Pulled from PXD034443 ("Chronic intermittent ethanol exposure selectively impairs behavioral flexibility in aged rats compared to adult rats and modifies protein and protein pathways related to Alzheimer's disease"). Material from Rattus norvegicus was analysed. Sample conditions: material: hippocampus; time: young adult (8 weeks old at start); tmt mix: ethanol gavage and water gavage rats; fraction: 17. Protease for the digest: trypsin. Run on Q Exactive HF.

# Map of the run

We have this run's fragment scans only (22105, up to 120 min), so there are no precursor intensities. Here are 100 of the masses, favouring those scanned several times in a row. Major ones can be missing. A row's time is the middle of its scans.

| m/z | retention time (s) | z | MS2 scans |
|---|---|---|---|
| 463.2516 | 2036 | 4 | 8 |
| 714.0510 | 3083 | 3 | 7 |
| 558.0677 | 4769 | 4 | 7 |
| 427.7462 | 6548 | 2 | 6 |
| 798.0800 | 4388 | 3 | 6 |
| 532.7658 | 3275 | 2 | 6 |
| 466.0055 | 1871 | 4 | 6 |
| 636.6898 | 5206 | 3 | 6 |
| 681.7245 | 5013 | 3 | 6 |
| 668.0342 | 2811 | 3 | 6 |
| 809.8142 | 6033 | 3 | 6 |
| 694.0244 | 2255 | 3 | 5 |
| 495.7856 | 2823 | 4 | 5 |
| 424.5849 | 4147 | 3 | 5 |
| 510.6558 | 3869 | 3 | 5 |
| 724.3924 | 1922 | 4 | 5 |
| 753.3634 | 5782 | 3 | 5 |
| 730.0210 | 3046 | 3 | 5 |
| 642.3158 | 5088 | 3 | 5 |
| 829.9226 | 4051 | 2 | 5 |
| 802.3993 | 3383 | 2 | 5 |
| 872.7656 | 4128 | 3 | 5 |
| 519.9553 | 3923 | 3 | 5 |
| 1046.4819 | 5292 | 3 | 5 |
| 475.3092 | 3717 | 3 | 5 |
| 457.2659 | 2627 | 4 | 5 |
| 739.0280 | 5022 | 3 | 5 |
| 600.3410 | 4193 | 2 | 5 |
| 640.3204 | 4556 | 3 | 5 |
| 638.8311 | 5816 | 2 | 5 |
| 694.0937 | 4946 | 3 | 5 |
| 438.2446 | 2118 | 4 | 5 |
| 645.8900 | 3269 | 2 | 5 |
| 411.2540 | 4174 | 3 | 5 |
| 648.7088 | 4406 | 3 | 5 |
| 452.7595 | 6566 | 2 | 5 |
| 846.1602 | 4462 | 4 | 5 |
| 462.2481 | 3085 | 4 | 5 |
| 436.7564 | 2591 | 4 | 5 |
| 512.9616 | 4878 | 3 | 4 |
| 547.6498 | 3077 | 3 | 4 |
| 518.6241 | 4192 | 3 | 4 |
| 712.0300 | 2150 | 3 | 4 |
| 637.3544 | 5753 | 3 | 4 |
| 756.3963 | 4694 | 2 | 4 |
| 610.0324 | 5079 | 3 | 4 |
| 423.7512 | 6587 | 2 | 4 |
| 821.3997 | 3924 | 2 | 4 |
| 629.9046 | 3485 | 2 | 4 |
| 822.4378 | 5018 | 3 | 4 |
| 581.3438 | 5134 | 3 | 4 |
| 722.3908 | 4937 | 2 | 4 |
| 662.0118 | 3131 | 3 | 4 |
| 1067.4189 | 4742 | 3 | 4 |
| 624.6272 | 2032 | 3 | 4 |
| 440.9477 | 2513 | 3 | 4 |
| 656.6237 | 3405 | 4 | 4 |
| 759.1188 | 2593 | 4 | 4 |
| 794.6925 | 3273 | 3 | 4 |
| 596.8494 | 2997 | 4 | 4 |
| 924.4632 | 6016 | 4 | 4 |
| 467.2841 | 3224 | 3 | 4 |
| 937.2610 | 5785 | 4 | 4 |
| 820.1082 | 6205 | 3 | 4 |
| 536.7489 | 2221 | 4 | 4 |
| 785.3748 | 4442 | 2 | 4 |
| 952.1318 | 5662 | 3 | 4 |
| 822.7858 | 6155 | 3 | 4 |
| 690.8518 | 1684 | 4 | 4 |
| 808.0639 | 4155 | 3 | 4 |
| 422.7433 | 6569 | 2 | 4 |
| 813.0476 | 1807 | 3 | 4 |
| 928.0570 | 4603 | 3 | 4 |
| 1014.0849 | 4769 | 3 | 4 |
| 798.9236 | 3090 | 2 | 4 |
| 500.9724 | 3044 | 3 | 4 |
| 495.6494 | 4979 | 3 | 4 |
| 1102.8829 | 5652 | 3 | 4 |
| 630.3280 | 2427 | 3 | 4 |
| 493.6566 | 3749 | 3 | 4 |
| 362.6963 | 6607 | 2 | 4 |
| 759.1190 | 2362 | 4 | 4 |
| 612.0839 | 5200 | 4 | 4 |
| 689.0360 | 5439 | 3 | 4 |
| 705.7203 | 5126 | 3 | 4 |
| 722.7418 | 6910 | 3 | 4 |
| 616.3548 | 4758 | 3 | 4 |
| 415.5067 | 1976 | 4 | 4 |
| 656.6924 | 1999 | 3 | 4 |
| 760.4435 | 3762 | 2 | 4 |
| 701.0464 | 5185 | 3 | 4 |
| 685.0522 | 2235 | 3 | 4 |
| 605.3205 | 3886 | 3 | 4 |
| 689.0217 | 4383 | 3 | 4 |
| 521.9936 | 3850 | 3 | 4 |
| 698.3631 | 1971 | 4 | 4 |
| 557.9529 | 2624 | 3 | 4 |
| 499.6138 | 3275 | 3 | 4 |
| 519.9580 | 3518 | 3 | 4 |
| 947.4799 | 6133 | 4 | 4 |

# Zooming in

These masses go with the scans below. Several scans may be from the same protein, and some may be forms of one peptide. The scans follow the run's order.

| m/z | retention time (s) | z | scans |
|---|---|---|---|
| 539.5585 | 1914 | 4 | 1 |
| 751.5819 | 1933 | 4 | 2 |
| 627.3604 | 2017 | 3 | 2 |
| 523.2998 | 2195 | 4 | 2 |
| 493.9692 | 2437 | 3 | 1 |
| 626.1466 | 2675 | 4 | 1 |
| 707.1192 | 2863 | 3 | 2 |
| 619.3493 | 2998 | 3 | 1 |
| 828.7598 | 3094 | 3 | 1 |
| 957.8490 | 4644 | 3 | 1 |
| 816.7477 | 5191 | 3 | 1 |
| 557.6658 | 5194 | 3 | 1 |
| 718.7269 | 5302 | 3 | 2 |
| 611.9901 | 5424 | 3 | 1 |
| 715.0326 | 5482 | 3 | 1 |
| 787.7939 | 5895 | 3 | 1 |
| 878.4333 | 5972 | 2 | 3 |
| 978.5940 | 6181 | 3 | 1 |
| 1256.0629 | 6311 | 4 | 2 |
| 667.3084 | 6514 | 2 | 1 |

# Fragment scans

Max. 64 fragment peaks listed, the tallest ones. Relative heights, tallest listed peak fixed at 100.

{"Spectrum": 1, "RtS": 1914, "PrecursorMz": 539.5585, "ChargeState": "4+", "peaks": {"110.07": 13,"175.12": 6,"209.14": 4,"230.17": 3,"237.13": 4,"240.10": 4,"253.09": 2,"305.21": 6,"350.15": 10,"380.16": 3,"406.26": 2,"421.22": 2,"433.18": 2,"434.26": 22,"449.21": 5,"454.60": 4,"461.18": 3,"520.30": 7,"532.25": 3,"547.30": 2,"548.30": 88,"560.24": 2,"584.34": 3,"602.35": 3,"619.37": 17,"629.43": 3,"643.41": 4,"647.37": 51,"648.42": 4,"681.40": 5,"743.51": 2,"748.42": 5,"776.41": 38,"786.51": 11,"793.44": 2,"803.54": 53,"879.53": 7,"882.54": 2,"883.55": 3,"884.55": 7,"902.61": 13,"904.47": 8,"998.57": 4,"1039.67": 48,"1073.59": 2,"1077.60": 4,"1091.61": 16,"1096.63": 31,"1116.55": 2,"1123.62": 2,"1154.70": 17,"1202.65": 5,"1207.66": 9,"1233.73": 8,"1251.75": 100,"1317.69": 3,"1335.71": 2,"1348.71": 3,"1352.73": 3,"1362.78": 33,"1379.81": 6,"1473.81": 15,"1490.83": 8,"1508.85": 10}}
What it could be:
1. [TMTpro]-ENVEQPN[Deamidated]HVPVK[TMTpro]R: 99%
From: Phosphoinositide phospholipase C (Plcl2, F1M324)
Interpreted peaks: 110.07 is imm H, 175.12 is y(1), 209.14 is internal HV-CO, 237.13 is internal HV, 253.09 is internal N[Deamidated]H, 305.21 is whole tag, 350.15 is internal PN[Deamidated]H, 406.26 is a(1), 434.26 is b(1), 449.21 is internal PN[Deamidated]HV, 520.30 is a(2), 548.30 is b(2), 619.37 is a(3), 629.43 is internal PVK[TMTpro], 647.37 is b(3), 748.42 is a(4), 776.41 is b(4), 786.51 is y(4)-NH3, 803.54 is y(4), 902.61 is y(5), 904.47 is b(5), 1039.67 is y(6), 1116.55 is b(7), 1154.70 is y(7), 1251.75 is y(8), 1362.78 is y(9)-NH3, 1379.81 is y(9), 1490.83 is y(10)-H2O, 1508.85 is y(10)

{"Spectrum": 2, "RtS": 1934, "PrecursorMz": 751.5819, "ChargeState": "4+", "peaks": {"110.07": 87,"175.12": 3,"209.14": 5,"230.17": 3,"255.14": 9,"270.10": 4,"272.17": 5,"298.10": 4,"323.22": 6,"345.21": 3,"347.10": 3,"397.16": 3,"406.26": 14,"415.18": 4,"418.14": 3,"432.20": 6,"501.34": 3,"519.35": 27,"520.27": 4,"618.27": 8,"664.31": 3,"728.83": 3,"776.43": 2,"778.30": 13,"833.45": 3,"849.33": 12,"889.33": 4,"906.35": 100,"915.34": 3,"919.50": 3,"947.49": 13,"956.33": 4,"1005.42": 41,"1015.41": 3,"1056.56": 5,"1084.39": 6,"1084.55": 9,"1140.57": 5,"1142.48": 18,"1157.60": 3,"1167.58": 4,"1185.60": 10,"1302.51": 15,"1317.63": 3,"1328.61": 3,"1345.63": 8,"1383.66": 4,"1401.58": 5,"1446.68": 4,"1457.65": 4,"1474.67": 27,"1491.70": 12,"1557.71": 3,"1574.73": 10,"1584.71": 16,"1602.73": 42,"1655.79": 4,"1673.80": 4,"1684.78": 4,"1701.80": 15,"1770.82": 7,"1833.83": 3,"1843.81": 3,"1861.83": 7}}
What it could be:
1. [TMTpro]-TLPC[Carbamidomethyl]GNHTC[Carbamidomethyl]EQVC[Carbamidomethyl]HVGAC[Carbamidomethyl]GEC[Carbamidomethyl]PR: 99%
From: Nuclear transcription factor, X-box binding-like 1 (Nfxl1, F1LNF3)
Interpreted peaks: 110.07 is imm H, 175.12 is y(1), 255.14 is y(2)-NH3, 270.10 is internal C[Carbamidomethyl]H-CO, 272.17 is y(2), 298.10 is internal C[Carbamidomethyl]H, 347.10 is internal C[Carbamidomethyl]GE, 397.16 is internal VC[Carbamidomethyl]H, 406.26 is b(1), 415.18 is y(3)-NH3, 418.14 is internal C[Carbamidomethyl]EQ, 432.20 is y(3), 501.34 is b(2)-H2O, 519.35 is b(2), 618.27 is y(5), 664.31 is b(9)-H2O^2, 728.83 is b(10)-H2O^2, 776.43 is b(4), 778.30 is y(6), 833.45 is b(5), 849.33 is y(7), 889.33 is y(8)-NH3, 906.35 is y(8), 919.50 is a(6), 947.49 is b(6), 1005.42 is y(9), 1056.56 is a(7), 1084.55 is b(7), 1142.48 is y(10), 1157.60 is a(8), 1167.58 is b(8)-H2O, 1185.60 is b(8), 1302.51 is y(11), 1317.63 is a(9), 1328.61 is b(9)-NH3, 1345.63 is b(9), 1401.58 is y(12), 1446.68 is a(10), 1457.65 is b(10)-NH3, 1474.67 is b(10), 1574.73 is a(11), 1584.71 is b(11)-H2O, 1602.73 is b(11), 1673.80 is a(12), 1684.78 is b(12)-NH3, 1701.80 is b(12), 1833.83 is a(13), 1843.81 is b(13)-H2O, 1861.83 is b(13)

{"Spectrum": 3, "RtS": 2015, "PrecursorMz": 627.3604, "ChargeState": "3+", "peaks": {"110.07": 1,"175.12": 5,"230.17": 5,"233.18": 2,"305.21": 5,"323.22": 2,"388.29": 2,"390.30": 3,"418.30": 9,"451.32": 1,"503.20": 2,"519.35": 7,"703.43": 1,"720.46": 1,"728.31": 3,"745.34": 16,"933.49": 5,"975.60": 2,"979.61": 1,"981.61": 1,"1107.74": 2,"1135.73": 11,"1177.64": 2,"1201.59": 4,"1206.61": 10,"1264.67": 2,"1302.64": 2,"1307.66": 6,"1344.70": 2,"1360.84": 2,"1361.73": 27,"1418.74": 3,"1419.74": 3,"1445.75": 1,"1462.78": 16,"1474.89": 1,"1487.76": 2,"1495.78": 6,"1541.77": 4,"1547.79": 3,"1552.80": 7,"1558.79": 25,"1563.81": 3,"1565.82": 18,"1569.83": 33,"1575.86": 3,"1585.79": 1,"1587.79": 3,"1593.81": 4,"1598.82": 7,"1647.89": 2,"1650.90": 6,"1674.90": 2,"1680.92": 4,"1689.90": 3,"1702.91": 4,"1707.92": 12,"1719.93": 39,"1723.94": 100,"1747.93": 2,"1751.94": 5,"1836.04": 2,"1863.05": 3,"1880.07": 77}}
What it could be:
1. [TMTpro]-LTPSK[TMTpro]PQNC[Carbamidomethyl]AR: 99%
From: Phospholipid phosphatase related 2 (Plppr2, F1LR33)
Interpreted peaks: 175.12 is y(1), 305.21 is whole tag, 390.30 is a(1), 418.30 is b(1), 503.20 is y(4)-NH3, 519.35 is b(2), 703.43 is b(4), 728.31 is y(6)-NH3, 745.34 is y(6), 1107.74 is a(5), 1135.73 is b(5), 1177.64 is y(7), 1264.67 is y(8), 1344.70 is y(9)-NH3, 1360.84 is b(7), 1361.73 is y(9), 1445.75 is y(10)-NH3, 1462.78 is y(10), 1474.89 is b(8), 1880.07 is parent

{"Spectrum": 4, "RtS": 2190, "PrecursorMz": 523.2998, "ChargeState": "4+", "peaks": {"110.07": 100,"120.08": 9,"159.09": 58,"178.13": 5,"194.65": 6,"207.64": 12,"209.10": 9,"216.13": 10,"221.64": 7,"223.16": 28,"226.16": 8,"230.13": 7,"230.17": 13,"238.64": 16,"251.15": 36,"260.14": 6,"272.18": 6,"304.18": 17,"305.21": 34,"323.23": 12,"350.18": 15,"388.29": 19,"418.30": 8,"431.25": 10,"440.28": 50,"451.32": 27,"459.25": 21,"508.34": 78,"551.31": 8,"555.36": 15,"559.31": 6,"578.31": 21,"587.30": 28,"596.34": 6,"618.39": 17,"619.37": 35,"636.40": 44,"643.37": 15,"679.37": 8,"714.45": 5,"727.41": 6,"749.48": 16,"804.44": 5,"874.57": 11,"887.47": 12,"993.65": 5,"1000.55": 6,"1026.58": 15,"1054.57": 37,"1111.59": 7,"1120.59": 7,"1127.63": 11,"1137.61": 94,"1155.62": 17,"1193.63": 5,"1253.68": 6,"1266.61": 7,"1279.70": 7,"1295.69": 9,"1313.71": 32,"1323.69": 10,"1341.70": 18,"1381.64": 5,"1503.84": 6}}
What it could be:
1. [TMTpro]-HLAHQYTWIQGK[TMTpro]: 99%
From: ADP-ribosyl cyclase/cyclic ADP-ribose hydrolase 1 (Cd38, Q64244)
Interpreted peaks: 110.07 is imm H, 159.09 is imm W, 209.10 is internal AH, 221.64 is b(1)^2, 226.16 is y(1)^2, 305.21 is whole tag, 451.32 is y(1), 508.34 is y(2), 555.36 is b(2), 578.31 is b(7)^2, 618.39 is y(3)-H2O, 619.37 is y(3)-NH3, 636.40 is y(3), 749.48 is y(4), 1026.58 is a(6), 1054.57 is b(6), 1127.63 is a(7), 1137.61 is b(7)-H2O, 1155.62 is b(7), 1313.71 is a(8), 1323.69 is b(8)-H2O, 1341.70 is b(8)

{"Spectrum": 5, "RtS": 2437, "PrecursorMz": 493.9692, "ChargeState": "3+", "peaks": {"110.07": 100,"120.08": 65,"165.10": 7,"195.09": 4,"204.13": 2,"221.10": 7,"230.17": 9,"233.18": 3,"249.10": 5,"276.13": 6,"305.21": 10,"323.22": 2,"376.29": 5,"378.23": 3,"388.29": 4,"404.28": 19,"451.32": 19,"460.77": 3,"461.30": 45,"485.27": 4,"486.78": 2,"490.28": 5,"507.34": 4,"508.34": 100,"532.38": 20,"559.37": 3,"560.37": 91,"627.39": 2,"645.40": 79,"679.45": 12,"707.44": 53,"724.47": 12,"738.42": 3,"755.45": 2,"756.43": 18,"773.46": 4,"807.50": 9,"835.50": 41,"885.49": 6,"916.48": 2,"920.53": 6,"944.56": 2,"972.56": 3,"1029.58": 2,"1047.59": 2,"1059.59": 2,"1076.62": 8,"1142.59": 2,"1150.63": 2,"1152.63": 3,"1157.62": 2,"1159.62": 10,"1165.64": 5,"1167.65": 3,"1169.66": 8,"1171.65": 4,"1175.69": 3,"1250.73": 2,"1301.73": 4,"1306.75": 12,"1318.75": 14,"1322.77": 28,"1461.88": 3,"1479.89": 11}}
What it could be:
1. [TMTpro]-VGVFQHGK[TMTpro]: 99%
From: Heat shock cognate 71 kDa protein (Hspa8, P63018) (or a close relative)
Interpreted peaks: 110.07 is imm H, 120.08 is imm F, 195.09 is internal HG, 276.13 is internal FQ, 305.21 is whole tag, 376.29 is a(1), 404.28 is b(1), 451.32 is y(1), 460.77 is y(5)^2, 461.30 is b(2), 486.78 is b(6)^2, 508.34 is y(2), 532.38 is a(3), 560.37 is b(3), 627.39 is y(3)-H2O, 645.40 is y(3), 679.45 is a(4), 707.44 is b(4), 755.45 is y(4)-H2O, 756.43 is y(4)-NH3, 773.46 is y(4), 807.50 is a(5), 835.50 is b(5), 920.53 is y(5), 944.56 is a(6), 972.56 is b(6), 1029.58 is b(7), 1059.59 is y(7)-NH3, 1076.62 is y(7), 1479.89 is parent

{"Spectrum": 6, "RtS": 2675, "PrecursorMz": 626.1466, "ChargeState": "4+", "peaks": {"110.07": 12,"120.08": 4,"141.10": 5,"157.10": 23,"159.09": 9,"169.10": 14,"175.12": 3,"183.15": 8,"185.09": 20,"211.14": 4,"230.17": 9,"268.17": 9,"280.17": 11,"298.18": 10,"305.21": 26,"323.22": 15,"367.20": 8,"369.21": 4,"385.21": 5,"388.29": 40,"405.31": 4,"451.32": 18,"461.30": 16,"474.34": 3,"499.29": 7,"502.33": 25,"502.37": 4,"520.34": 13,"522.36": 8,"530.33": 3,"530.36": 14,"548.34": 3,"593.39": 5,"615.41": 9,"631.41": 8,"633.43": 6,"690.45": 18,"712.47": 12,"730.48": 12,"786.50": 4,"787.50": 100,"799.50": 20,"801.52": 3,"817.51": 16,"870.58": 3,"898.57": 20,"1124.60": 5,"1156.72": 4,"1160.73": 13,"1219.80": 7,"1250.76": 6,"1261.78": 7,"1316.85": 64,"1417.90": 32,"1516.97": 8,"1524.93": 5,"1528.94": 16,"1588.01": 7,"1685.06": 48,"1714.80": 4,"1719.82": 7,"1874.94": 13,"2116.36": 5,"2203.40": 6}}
What it could be:
1. SPLSK[TMTpro]PAVTPK[TMTpro]PPAAK[TMTpro]: 99%
From: Nucleolar and coiled-body phosphoprotein 1 (Nolc1, P41777)
Interpreted peaks: 141.10 is internal PA-CO, 157.10 is a(2), 169.10 is internal PA, 183.15 is internal PL-CO, 185.09 is b(2), 211.14 is internal PL, 268.17 is internal PAV, 280.17 is b(3)-H2O, 298.18 is b(3), 305.21 is whole tag, 367.20 is b(4)-H2O, 369.21 is internal PAVT, 385.21 is b(4), 451.32 is y(1), 502.33 is internal SK[TMTpro]-H2O, 502.37 is internal K[TMTpro]P-CO, 520.34 is internal SK[TMTpro], 522.36 is y(2), 530.36 is internal K[TMTpro]P, 593.39 is y(3), 615.41 is internal LSK[TMTpro]-H2O, 631.41 is internal TPK[TMTpro], 633.43 is internal LSK[TMTpro], 690.45 is y(4), 730.48 is internal PLSK[TMTpro], 787.50 is y(5), 799.50 is b(5)-H2O, 817.51 is b(5), 898.57 is internal PLSK[TMTpro]PA, 1219.80 is y(6), 1316.85 is y(7), 1417.90 is y(8), 1516.97 is y(9), 1588.01 is y(10), 1685.06 is y(11)

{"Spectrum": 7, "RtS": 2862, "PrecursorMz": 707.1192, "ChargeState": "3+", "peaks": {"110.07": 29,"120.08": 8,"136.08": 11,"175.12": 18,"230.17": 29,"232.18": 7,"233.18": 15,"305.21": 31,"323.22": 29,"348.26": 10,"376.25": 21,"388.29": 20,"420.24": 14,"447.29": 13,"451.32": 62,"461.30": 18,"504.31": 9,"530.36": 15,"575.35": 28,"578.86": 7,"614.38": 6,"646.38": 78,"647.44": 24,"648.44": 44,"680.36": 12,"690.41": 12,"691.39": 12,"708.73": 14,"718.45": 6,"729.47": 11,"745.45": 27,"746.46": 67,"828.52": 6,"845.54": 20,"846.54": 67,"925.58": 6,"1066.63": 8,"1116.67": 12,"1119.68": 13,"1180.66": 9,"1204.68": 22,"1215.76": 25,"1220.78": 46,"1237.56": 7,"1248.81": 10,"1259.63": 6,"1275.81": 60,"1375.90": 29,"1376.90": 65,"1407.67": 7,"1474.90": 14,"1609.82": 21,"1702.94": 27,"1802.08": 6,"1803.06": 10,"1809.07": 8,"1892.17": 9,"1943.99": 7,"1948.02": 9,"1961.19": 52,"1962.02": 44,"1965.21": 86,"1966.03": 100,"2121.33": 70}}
What it could be:
1. [TMTpro]-AAGAAVPK[TMTpro]PTPVK[TMTpro]: 99%
From: Nucleolar and coiled-body phosphoprotein 1 (Nolc1, P41777)
Interpreted peaks: 305.21 is whole tag, 348.26 is a(1), 376.25 is b(1), 447.29 is b(2), 451.32 is y(1), 504.31 is b(3), 575.35 is b(4), 646.38 is b(5), 647.44 is y(3), 745.45 is b(6), 845.54 is y(5)

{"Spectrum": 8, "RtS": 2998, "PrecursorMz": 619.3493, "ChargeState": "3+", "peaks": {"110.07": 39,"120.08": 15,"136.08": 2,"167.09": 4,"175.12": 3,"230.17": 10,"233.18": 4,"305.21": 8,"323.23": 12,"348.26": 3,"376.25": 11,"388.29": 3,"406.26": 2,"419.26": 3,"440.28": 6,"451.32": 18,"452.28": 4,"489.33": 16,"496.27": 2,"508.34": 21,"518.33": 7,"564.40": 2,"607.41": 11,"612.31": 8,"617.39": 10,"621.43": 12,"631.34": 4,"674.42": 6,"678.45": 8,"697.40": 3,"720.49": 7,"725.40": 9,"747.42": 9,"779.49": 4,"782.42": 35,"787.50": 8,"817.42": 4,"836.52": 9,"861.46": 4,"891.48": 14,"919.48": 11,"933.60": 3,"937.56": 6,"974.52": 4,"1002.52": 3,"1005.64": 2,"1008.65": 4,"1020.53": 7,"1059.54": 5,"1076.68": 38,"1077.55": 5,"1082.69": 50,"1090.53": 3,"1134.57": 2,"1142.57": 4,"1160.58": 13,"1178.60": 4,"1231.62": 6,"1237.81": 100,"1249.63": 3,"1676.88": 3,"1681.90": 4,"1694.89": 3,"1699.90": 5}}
What it could be:
1. [TMTpro]-FC[Carbamidomethyl]LGHTGTAVGK[TMTpro]: 99%
From: TM2 domain-containing protein 2 (Tm2d2, Q566R2)
Interpreted peaks: 110.07 is imm H, 120.08 is imm F, 305.21 is whole tag, 451.32 is y(1), 452.28 is b(1), 508.34 is y(2), 607.41 is y(3), 612.31 is b(2), 678.45 is y(4), 697.40 is a(3), 725.40 is b(3), 779.49 is y(5), 782.42 is b(4), 836.52 is y(6), 891.48 is a(5), 919.48 is b(5), 937.56 is y(7), 1002.52 is b(6)-H2O, 1020.53 is b(6), 1059.54 is b(7)-H2O, 1077.55 is b(7), 1160.58 is b(8)-H2O, 1178.60 is b(8), 1231.62 is b(9)-H2O, 1249.63 is b(9)

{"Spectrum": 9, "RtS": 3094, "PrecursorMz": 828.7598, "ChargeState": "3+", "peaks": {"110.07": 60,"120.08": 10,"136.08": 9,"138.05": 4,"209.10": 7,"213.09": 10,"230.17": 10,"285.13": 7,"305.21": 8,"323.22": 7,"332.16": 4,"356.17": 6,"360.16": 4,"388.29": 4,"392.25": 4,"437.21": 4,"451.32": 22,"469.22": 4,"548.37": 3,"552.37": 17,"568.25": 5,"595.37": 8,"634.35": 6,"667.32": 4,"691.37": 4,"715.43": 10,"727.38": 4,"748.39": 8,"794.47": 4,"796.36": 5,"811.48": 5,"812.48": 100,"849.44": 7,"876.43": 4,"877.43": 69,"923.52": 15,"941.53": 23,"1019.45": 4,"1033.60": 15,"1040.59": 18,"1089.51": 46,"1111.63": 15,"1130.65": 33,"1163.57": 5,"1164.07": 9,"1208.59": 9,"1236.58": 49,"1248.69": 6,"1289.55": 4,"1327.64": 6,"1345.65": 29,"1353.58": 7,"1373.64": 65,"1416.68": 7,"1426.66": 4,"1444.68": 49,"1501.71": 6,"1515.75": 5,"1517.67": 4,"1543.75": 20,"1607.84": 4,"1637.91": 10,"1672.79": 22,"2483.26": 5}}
What it could be:
1. [TMTpro]-SQNGGEPDFHAVEPYTK[TMTpro]: 99%
From: Signal transducer and activator of transcription (Stat1, F1M9D6)
Interpreted peaks: 110.07 is imm H, 120.08 is imm F, 136.08 is imm Y, 209.10 is internal HA, 213.09 is internal PD, 285.13 is internal FH, 305.21 is whole tag, 356.17 is internal FHA, 360.16 is internal PDF, 392.25 is b(1), 437.21 is internal HAVE, 451.32 is y(1), 552.37 is y(2), 568.25 is internal PDFHA, 634.35 is b(3), 667.32 is internal PDFHAV, 691.37 is b(4), 715.43 is y(3), 748.39 is b(5), 794.47 is y(4)-H2O, 812.48 is y(4), 849.44 is a(6), 877.43 is b(6), 923.52 is y(5)-H2O, 941.53 is y(5), 1040.59 is y(6), 1089.51 is b(8), 1111.63 is y(7), 1208.59 is a(9), 1236.58 is b(9), 1248.69 is y(8), 1345.65 is a(10), 1373.64 is b(10), 1416.68 is a(11), 1426.66 is b(11)-H2O, 1444.68 is b(11), 1515.75 is a(12), 1543.75 is b(12), 1607.84 is y(11), 1672.79 is b(13)

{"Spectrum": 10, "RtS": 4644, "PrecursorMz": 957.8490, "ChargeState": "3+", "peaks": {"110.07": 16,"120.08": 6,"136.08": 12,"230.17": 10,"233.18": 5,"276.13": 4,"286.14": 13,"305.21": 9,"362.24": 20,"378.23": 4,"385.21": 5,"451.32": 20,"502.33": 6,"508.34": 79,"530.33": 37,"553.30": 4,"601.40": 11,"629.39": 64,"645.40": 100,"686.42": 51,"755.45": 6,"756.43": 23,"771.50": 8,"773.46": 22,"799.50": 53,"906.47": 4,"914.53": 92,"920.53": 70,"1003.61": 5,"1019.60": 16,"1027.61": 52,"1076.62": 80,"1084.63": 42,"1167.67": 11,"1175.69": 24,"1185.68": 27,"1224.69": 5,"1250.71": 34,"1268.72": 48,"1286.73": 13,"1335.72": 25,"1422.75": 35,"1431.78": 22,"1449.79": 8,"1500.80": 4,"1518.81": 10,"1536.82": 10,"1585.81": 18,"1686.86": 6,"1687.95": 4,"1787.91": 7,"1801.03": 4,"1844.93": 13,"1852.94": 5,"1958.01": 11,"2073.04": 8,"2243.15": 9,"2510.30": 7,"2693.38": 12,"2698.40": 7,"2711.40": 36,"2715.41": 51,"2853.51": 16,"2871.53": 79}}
Against scan 5, this peptide measures about 1391.64 Da heavier. Recurring here: scan 5's y(1), y(2), y(3), y(4), y(5) and y(7). Shifted by that mass: scan 5's b(2) to 1852.94 (b(16) here).
What it could be:
1. [TMTpro]-GPAVGIDLGTTYSC[Carbamidomethyl]VGVFQHGK[TMTpro]: 99%
From: Heat shock cognate 71 kDa protein (Hspa8, P63018)
Interpreted peaks: 110.07 is imm H, 120.08 is imm F, 136.08 is imm Y, 276.13 is internal FQ, 286.14 is internal GID, 305.21 is whole tag, 362.24 is b(1), 385.21 is internal VGID, 451.32 is y(1), 502.33 is a(3), 508.34 is y(2), 530.33 is b(3), 553.30 is internal PAVGID, 601.40 is a(4), 629.39 is b(4), 645.40 is y(3), 686.42 is b(5), 755.45 is y(4)-H2O, 756.43 is y(4)-NH3, 771.50 is a(6), 773.46 is y(4), 799.50 is b(6), 914.53 is b(7), 920.53 is y(5), 1019.60 is y(6), 1027.61 is b(8), 1076.62 is y(7), 1084.63 is b(9), 1167.67 is b(10)-H2O, 1175.69 is y(8), 1185.68 is b(10), 1268.72 is b(11)-H2O, 1286.73 is b(11), 1335.72 is y(9), 1422.75 is y(10), 1431.78 is b(12)-H2O, 1449.79 is b(12), 1518.81 is b(13)-H2O, 1536.82 is b(13), 1585.81 is y(11), 1686.86 is y(12), 1787.91 is y(13), 1844.93 is y(14), 1852.94 is b(16), 1958.01 is y(15), 2073.04 is y(16), 2243.15 is y(18), 2510.30 is y(21), 2871.53 is parent

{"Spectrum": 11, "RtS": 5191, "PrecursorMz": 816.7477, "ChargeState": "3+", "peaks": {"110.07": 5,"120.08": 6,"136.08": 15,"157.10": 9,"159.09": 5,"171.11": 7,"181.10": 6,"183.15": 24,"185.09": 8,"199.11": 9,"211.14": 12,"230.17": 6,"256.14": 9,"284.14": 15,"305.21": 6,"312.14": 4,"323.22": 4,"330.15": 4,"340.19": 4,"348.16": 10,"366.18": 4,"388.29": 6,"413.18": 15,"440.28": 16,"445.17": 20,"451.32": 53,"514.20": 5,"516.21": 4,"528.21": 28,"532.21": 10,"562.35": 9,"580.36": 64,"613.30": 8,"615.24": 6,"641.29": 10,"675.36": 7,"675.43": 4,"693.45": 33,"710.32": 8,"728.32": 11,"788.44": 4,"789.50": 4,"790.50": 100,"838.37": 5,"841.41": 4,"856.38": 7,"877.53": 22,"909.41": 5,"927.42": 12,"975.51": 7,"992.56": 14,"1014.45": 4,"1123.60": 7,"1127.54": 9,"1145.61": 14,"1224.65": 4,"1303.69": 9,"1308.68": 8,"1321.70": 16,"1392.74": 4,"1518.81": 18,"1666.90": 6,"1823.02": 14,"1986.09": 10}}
What it could be:
1. LSPWEDLSQAPTMDSPLEK[TMTpro]: 99%
From: Phospholipid phosphatase related 2 (Plppr2, F1LR33)
Interpreted peaks: 157.10 is internal SP-CO, 159.09 is imm W, 171.11 is internal PT-CO, 181.10 is internal PT-H2O, 183.15 is internal PL-CO, 185.09 is internal SP, 199.11 is internal PT, 211.14 is internal PL, 256.14 is internal PW-CO, 284.14 is internal PW, 305.21 is whole tag, 312.14 is internal PTM-H2O, 330.15 is internal PTM, 340.19 is internal PLE, 413.18 is internal PWE, 445.17 is internal PTMD, 451.32 is y(1), 528.21 is internal PWED, 532.21 is internal PTMDS, 562.35 is y(2)-H2O, 580.36 is y(2), 613.30 is b(5), 641.29 is internal PWEDL, 675.43 is y(3)-H2O, 693.45 is y(3), 710.32 is b(6)-H2O, 728.32 is b(6), 790.50 is y(4), 841.41 is b(7), 877.53 is y(5), 992.56 is y(6), 1123.60 is y(7), 1127.54 is b(10), 1224.65 is y(8), 1303.69 is y(9)-H2O, 1321.70 is y(9), 1392.74 is y(10)

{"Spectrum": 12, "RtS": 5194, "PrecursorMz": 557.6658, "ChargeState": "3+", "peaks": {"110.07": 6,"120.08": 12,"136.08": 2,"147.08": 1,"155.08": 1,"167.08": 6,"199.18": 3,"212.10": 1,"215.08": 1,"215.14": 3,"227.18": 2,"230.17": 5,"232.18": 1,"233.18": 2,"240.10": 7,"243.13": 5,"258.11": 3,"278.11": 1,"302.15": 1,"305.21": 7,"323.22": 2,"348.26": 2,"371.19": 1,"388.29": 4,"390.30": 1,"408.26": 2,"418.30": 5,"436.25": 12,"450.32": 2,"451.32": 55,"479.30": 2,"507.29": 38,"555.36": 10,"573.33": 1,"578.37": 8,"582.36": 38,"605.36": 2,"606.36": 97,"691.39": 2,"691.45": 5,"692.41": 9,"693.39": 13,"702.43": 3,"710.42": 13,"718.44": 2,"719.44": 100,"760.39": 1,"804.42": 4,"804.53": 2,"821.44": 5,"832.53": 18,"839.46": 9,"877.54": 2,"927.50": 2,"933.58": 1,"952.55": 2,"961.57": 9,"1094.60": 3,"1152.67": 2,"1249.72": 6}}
What it could be:
1. [TMTpro]-MAVLLEQMK[TMTpro]: 99%
From: Nuclear autoantigenic sperm protein (Nasp, Q66HD3)
Interpreted peaks: 199.18 is internal LL-CO, 215.14 is internal LE-CO, 227.18 is internal LL, 240.10 is internal EQ-H2O, 243.13 is internal LE, 258.11 is internal EQ, 305.21 is whole tag, 371.19 is internal LEQ, 408.26 is a(1), 436.25 is b(1), 451.32 is y(1), 479.30 is a(2), 507.29 is b(2), 578.37 is a(3), 582.36 is y(2), 606.36 is b(3), 691.45 is a(4), 692.41 is y(3)-H2O, 693.39 is y(3)-NH3, 710.42 is y(3), 719.44 is b(4), 804.53 is a(5), 821.44 is y(4)-H2O, 832.53 is b(5), 839.46 is y(4), 933.58 is a(6), 952.55 is y(5), 961.57 is b(6)

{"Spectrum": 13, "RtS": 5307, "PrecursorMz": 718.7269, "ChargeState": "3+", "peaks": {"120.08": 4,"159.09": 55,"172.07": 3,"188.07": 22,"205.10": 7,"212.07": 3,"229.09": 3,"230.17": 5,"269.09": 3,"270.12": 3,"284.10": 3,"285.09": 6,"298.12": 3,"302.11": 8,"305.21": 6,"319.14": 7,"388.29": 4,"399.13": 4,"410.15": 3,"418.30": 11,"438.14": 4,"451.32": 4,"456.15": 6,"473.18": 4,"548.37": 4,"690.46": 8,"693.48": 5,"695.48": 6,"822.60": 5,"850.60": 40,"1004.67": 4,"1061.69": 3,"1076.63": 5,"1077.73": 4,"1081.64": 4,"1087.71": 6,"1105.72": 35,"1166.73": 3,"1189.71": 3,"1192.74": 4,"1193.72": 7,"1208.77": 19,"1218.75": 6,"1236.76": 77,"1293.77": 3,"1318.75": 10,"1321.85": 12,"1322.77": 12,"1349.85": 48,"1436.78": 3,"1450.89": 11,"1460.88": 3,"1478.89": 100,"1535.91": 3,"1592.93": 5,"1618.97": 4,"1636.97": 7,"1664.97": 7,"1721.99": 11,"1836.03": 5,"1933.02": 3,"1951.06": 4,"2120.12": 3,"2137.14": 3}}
What it could be:
1. [TMTpro]-LK[TMTpro]PGTMIEWGNNW: 99%
From: Nipsnap homolog 1 (Nipsnap1, A0A8I6ALY8)
Interpreted peaks: 159.09 is imm W, 172.07 is internal GN, 205.10 is y(1), 229.09 is internal NN, 302.11 is y(2)-NH3, 305.21 is whole tag, 319.14 is y(2), 418.30 is b(1), 473.18 is y(4)-NH3, 822.60 is a(2), 850.60 is b(2), 1004.67 is b(4), 1077.73 is a(5), 1087.71 is b(5)-H2O, 1105.72 is b(5), 1208.77 is a(6), 1218.75 is b(6)-H2O, 1236.76 is b(6), 1321.85 is a(7), 1349.85 is b(7), 1450.89 is a(8), 1460.88 is b(8)-H2O, 1478.89 is b(8), 1636.97 is a(9), 1664.97 is b(9), 1721.99 is b(10), 1836.03 is b(11)

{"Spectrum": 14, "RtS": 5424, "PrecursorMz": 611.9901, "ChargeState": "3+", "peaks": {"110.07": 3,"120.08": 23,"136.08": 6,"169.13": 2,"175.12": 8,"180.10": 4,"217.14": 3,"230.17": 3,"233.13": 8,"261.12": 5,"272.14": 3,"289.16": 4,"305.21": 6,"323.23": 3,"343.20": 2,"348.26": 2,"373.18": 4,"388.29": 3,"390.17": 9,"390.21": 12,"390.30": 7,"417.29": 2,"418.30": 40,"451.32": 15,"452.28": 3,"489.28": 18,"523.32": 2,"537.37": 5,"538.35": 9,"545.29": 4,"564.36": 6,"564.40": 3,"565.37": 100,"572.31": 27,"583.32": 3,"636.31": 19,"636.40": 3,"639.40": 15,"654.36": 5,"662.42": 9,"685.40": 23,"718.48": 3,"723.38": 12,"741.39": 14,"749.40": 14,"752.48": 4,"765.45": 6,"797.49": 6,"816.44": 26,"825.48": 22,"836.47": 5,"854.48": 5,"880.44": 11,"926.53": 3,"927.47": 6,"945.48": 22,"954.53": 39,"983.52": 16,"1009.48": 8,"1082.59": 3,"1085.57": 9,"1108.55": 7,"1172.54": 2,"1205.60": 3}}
What it could be:
1. [TMTpro]-IFPYEMLM[Oxidation]VTNR: 99%
From: Actin-binding LIM protein 1 (Ablim1, A0A8I5Y6A1)
Interpreted peaks: 120.08 is imm F, 136.08 is imm Y, 175.12 is y(1), 233.13 is internal PY-CO, 261.12 is internal PY, 272.14 is y(2)-NH3, 289.16 is y(2), 305.21 is whole tag, 373.18 is y(3)-NH3, 390.17 is internal PYE, 390.21 is y(3), 390.30 is a(1), 418.30 is b(1), 489.28 is y(4), 537.37 is a(2), 565.37 is b(2), 572.31 is y(5)-CH4SO, 636.31 is y(5), 662.42 is b(3), 685.40 is y(6)-CH4SO, 749.40 is y(6), 797.49 is a(4), 816.44 is y(7)-CH4SO, 825.48 is b(4), 880.44 is y(7), 926.53 is a(5), 945.48 is y(8)-CH4SO, 954.53 is b(5), 1009.48 is y(8), 1085.57 is b(6), 1108.55 is y(9)-CH4SO, 1172.54 is y(9), 1205.60 is y(10)-CH4SO
Further peaks fit a co-eluting peptide: [TMTpro]-FMASIEVITSK[TMTpro], charge 3, m/z 612.03; its peaks: 451.32 is y(1), 538.35 is y(2), 583.32 is b(2), 639.40 is y(3), 654.36 is b(3), 741.39 is b(4), 752.48 is y(4), 854.48 is b(5), 983.52 is b(6), 1082.59 is b(7)

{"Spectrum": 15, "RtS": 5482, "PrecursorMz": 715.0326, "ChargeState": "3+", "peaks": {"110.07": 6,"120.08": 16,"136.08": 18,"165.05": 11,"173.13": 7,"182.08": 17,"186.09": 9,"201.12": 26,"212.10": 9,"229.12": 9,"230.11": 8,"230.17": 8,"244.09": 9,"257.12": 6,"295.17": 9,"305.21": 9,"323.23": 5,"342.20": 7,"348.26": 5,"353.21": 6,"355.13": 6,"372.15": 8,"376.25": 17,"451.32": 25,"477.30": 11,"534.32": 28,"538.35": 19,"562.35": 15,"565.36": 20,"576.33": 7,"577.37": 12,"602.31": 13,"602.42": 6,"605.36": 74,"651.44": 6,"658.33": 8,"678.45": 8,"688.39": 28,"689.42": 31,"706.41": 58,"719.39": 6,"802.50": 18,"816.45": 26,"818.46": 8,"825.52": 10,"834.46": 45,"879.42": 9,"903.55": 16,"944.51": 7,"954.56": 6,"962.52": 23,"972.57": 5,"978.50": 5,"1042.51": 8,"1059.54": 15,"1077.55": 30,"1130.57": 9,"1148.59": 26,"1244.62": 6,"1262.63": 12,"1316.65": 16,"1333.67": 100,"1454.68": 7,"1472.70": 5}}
What it could be:
1. [TMTpro]-ATGATQQDANASSLLDIY: 99%
From: Nucleolar and coiled-body phosphoprotein 1 (Nolc1, P41777)
Interpreted peaks: 136.08 is imm Y, 173.13 is internal SL-CO, 182.08 is y(1), 186.09 is internal AN, 201.12 is internal SL, 212.10 is internal TQ-H2O, 229.12 is internal LD, 230.11 is internal TQ, 244.09 is internal QD, 257.12 is internal QQ, 295.17 is y(2), 305.21 is whole tag, 342.20 is internal LLD, 348.26 is a(1), 372.15 is internal QQD, 376.25 is b(1), 477.30 is b(2), 534.32 is b(3), 577.37 is a(4), 605.36 is b(4), 688.39 is b(5)-H2O, 706.41 is b(5), 816.45 is b(6)-H2O, 834.46 is b(6), 944.51 is b(7)-H2O, 962.52 is b(7), 1059.54 is b(8)-H2O, 1077.55 is b(8), 1130.57 is b(9)-H2O, 1148.59 is b(9), 1244.62 is b(10)-H2O, 1262.63 is b(10), 1316.65 is b(11)-NH3, 1333.67 is b(11)

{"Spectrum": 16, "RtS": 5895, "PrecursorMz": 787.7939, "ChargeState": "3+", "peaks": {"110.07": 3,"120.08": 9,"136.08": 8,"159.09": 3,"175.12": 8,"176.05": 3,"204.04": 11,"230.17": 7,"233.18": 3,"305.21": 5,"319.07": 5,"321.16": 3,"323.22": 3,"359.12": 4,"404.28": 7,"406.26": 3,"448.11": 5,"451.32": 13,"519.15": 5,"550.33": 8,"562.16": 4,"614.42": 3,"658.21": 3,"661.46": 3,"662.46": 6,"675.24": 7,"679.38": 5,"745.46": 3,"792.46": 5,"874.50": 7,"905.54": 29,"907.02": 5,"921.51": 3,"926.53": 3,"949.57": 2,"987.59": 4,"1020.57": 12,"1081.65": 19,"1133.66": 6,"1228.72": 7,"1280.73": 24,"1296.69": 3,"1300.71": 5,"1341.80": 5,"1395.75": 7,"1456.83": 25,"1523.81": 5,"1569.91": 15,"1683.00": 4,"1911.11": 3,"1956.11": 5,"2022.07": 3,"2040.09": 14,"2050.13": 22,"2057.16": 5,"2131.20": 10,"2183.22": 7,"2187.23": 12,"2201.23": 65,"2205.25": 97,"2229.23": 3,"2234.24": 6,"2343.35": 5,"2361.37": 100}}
What it could be:
1. [TMTpro]-TK[TMTpro]QDFIDLIEVIYR: 99%
From: Thioredoxin-like protein (Txnl4b, A0ABK0LW60)
Interpreted peaks: 120.08 is imm F, 136.08 is imm Y, 175.12 is y(1), 305.21 is whole tag, 321.16 is y(2)-NH3, 406.26 is b(1), 550.33 is y(4), 679.38 is y(5), 792.46 is y(6), 905.54 is y(7), 1020.57 is y(8), 1081.65 is b(4), 1133.66 is y(9), 1228.72 is b(5), 1280.73 is y(10), 1341.80 is b(6), 1395.75 is y(11), 1456.83 is b(7), 1523.81 is y(12), 1569.91 is b(8), 1683.00 is b(9), 1911.11 is b(11), 1956.11 is y(13), 2361.37 is parent

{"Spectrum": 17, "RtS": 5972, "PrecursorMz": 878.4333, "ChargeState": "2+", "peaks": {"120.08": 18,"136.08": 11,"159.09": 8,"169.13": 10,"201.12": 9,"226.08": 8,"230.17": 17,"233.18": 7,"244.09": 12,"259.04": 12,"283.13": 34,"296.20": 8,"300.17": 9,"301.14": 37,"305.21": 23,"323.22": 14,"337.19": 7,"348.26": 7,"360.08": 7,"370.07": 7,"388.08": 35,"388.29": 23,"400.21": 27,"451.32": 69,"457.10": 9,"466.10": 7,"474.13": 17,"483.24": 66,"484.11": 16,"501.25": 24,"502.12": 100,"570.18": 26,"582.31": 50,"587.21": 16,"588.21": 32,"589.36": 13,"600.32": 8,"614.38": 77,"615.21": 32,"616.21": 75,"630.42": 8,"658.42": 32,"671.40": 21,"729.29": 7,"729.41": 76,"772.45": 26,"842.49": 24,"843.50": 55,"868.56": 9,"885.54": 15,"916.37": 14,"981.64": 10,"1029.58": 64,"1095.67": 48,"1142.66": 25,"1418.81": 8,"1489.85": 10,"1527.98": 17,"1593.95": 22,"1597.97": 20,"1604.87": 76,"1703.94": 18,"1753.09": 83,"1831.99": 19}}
What it could be: unknown

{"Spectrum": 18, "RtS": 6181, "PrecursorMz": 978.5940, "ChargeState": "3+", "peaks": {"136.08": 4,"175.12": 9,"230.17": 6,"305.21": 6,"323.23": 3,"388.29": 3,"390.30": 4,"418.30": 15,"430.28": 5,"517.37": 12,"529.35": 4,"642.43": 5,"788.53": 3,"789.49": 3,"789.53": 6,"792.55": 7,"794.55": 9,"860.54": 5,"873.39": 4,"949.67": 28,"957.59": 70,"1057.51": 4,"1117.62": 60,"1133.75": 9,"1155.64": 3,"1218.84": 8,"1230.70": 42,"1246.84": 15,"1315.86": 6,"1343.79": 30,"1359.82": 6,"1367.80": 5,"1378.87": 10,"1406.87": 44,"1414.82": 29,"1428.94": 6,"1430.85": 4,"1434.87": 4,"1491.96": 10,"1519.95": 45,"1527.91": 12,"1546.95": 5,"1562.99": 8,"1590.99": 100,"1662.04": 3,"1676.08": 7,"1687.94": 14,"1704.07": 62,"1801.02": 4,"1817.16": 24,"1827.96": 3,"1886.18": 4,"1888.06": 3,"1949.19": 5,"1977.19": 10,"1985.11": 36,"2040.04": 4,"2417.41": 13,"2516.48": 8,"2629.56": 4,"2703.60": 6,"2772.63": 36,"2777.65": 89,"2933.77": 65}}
What it could be:
1. [TMTpro]-LVK[TMTpro]PSLC[Carbamidomethyl]LALLC[Carbamidomethyl]PAFLVGVVR: 99%
From: Phospholipid phosphatase related 2 (Plppr2, F1LR33)
Interpreted peaks: 175.12 is y(1), 305.21 is whole tag, 390.30 is a(1), 418.30 is b(1), 430.28 is y(4), 517.37 is b(2), 529.35 is y(5), 642.43 is y(6), 789.49 is y(7), 860.54 is y(8), 949.67 is b(3), 957.59 is y(9), 1117.62 is y(10), 1133.75 is b(5), 1218.84 is a(6), 1230.70 is y(11), 1246.84 is b(6), 1343.79 is y(12), 1378.87 is a(7), 1406.87 is b(7), 1414.82 is y(13), 1491.96 is a(8), 1519.95 is b(8), 1527.91 is y(14), 1562.99 is a(9), 1590.99 is b(9), 1676.08 is a(10), 1687.94 is y(15), 1704.07 is b(10), 1801.02 is y(16), 1817.16 is b(11), 1888.06 is y(17), 1949.19 is a(12), 1977.19 is b(12), 1985.11 is y(18), 2417.41 is y(19), 2516.48 is y(20), 2933.77 is parent

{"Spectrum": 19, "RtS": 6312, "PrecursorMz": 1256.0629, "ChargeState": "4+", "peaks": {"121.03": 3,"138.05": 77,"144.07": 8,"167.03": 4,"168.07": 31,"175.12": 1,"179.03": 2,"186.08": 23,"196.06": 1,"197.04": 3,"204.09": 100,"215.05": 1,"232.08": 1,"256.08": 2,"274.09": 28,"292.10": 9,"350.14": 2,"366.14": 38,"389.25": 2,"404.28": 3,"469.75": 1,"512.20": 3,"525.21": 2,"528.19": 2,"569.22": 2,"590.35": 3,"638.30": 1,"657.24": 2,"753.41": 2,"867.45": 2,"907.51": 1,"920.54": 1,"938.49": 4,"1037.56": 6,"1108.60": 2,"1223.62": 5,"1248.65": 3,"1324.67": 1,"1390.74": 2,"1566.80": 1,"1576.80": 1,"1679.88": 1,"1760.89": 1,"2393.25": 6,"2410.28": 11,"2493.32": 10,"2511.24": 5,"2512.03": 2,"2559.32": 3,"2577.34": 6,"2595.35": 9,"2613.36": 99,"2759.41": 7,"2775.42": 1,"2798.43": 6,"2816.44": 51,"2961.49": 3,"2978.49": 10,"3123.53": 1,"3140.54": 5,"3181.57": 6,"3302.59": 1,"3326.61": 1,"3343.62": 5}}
What it could be:
1. [TMTpro]-VGEYNAVADTLEIINDTIR, glycosylated (about 2611 Da of glycan, composition uncertain): 90%
From: Gamma-aminobutyric acid type B receptor subunit 2 (Gabbr2, O88871)
Interpreted peaks: 138.05 is oxonium HexNAc fragment, 144.07 is oxonium HexNAc fragment, 168.07 is oxonium HexNAc-2H2O, 175.12 is y(1), 186.08 is oxonium HexNAc-H2O, 204.09 is oxonium HexNAc, 274.09 is oxonium NeuAc-H2O, 292.10 is oxonium NeuAc, 366.14 is oxonium HexHexNAc, 389.25 is y(3), 404.28 is b(1), 528.19 is oxonium Hex2HexNAc, 590.35 is b(3), 657.24 is oxonium HexHexNAcNeuAc, 753.41 is b(4), 867.45 is b(5), 938.49 is b(6), 1037.56 is b(7), 1108.60 is b(8), 1223.62 is b(9), 1324.67 is b(10), 1566.80 is b(12), 1679.88 is b(13), 2410.28 is Y0, 2613.36 is Y1, 2816.44 is Y2, 2978.49 is Y3, 3140.54 is Y4, 3302.59 is Y5

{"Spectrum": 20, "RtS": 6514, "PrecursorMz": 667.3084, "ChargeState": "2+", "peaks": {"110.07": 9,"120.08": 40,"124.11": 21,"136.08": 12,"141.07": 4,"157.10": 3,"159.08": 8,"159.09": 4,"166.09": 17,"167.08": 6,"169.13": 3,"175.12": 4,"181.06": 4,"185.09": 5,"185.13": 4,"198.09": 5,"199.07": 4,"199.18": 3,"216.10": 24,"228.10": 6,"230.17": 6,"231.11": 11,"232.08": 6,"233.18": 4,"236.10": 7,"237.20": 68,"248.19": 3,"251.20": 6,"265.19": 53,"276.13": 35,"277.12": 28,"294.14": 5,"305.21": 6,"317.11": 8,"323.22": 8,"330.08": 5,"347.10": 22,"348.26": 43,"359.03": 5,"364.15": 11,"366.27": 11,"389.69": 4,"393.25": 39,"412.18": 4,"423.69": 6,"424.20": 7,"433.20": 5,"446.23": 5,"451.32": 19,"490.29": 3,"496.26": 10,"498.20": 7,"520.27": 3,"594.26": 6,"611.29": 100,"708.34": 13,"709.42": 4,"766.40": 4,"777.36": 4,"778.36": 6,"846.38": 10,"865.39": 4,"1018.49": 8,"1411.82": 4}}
What it could be: no confident match

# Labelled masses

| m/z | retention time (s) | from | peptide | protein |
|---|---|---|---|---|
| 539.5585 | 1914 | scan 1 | [TMTpro]-ENVEQPN[Deamidated]HVPVK[TMTpro]R | Plcl2 |
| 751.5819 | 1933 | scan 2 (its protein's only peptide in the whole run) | [TMTpro]-TLPC[Carbamidomethyl]GNHTC[Carbamidomethyl]EQVC[Carbamidomethyl]HVGAC[Carbamidomethyl]GEC[Carbamidomethyl]PR | Nfxl1 (rests on one peptide) |
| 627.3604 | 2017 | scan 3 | [TMTpro]-LTPSK[TMTpro]PQNC[Carbamidomethyl]AR | Plppr2 |
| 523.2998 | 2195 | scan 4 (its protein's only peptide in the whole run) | [TMTpro]-HLAHQYTWIQGK[TMTpro] | Cd38 (rests on one peptide) |
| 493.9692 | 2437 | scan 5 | [TMTpro]-VGVFQHGK[TMTpro] | Hspa8 (or a close relative) |
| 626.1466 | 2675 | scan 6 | SPLSK[TMTpro]PAVTPK[TMTpro]PPAAK[TMTpro] | Nolc1 |
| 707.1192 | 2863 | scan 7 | [TMTpro]-AAGAAVPK[TMTpro]PTPVK[TMTpro] | Nolc1 |
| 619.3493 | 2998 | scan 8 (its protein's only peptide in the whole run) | [TMTpro]-FC[Carbamidomethyl]LGHTGTAVGK[TMTpro] | Tm2d2 (rests on one peptide) |
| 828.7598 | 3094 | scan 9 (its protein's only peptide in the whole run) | [TMTpro]-SQNGGEPDFHAVEPYTK[TMTpro] | Stat1 (rests on one peptide) |
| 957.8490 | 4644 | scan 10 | [TMTpro]-GPAVGIDLGTTYSC[Carbamidomethyl]VGVFQHGK[TMTpro] | Hspa8 |
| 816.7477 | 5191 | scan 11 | LSPWEDLSQAPTMDSPLEK[TMTpro] | Plppr2 |
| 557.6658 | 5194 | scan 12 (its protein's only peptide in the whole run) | [TMTpro]-MAVLLEQMK[TMTpro] | Nasp (rests on one peptide) |
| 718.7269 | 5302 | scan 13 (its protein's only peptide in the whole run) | [TMTpro]-LK[TMTpro]PGTMIEWGNNW | Nipsnap1 (rests on one peptide) |
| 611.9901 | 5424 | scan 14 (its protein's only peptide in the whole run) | [TMTpro]-IFPYEMLM[Oxidation]VTNR | Ablim1 (rests on one peptide) |
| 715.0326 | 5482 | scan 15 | [TMTpro]-ATGATQQDANASSLLDIY | Nolc1 |
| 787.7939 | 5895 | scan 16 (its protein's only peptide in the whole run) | [TMTpro]-TK[TMTpro]QDFIDLIEVIYR | Txnl4b (rests on one peptide) |
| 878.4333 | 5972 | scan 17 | unassigned | - |
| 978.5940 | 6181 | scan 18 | [TMTpro]-LVK[TMTpro]PSLC[Carbamidomethyl]LALLC[Carbamidomethyl]PAFLVGVVR | Plppr2 |
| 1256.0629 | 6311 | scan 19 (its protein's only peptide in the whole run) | [TMTpro]-VGEYNAVADTLEIINDTIR with an N-glycan of about 2611 Da, composition not settled | Gabbr2 (rests on one peptide) |
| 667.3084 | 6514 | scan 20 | unassigned | - |

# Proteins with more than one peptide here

- Scans 3, 11 and 18: 3 peptides of Phospholipid phosphatase related 2 (Plppr2, F1LR33). These scans cover residues 235-255, 298-316 and 335-345 of its 452 residues.
- Scans 5 and 10: 2 peptides of Heat shock cognate 71 kDa protein (Hspa8, P63018). These scans cover residues 4-25 of its 646 residues. 1 of the peptides could also come from a close relative.
- Scans 6, 7 and 15: 3 peptides of Nucleolar and coiled-body phosphoprotein 1 (Nolc1, P41777). These scans cover residues 37-54, 395-410 and 503-515 of its 704 residues.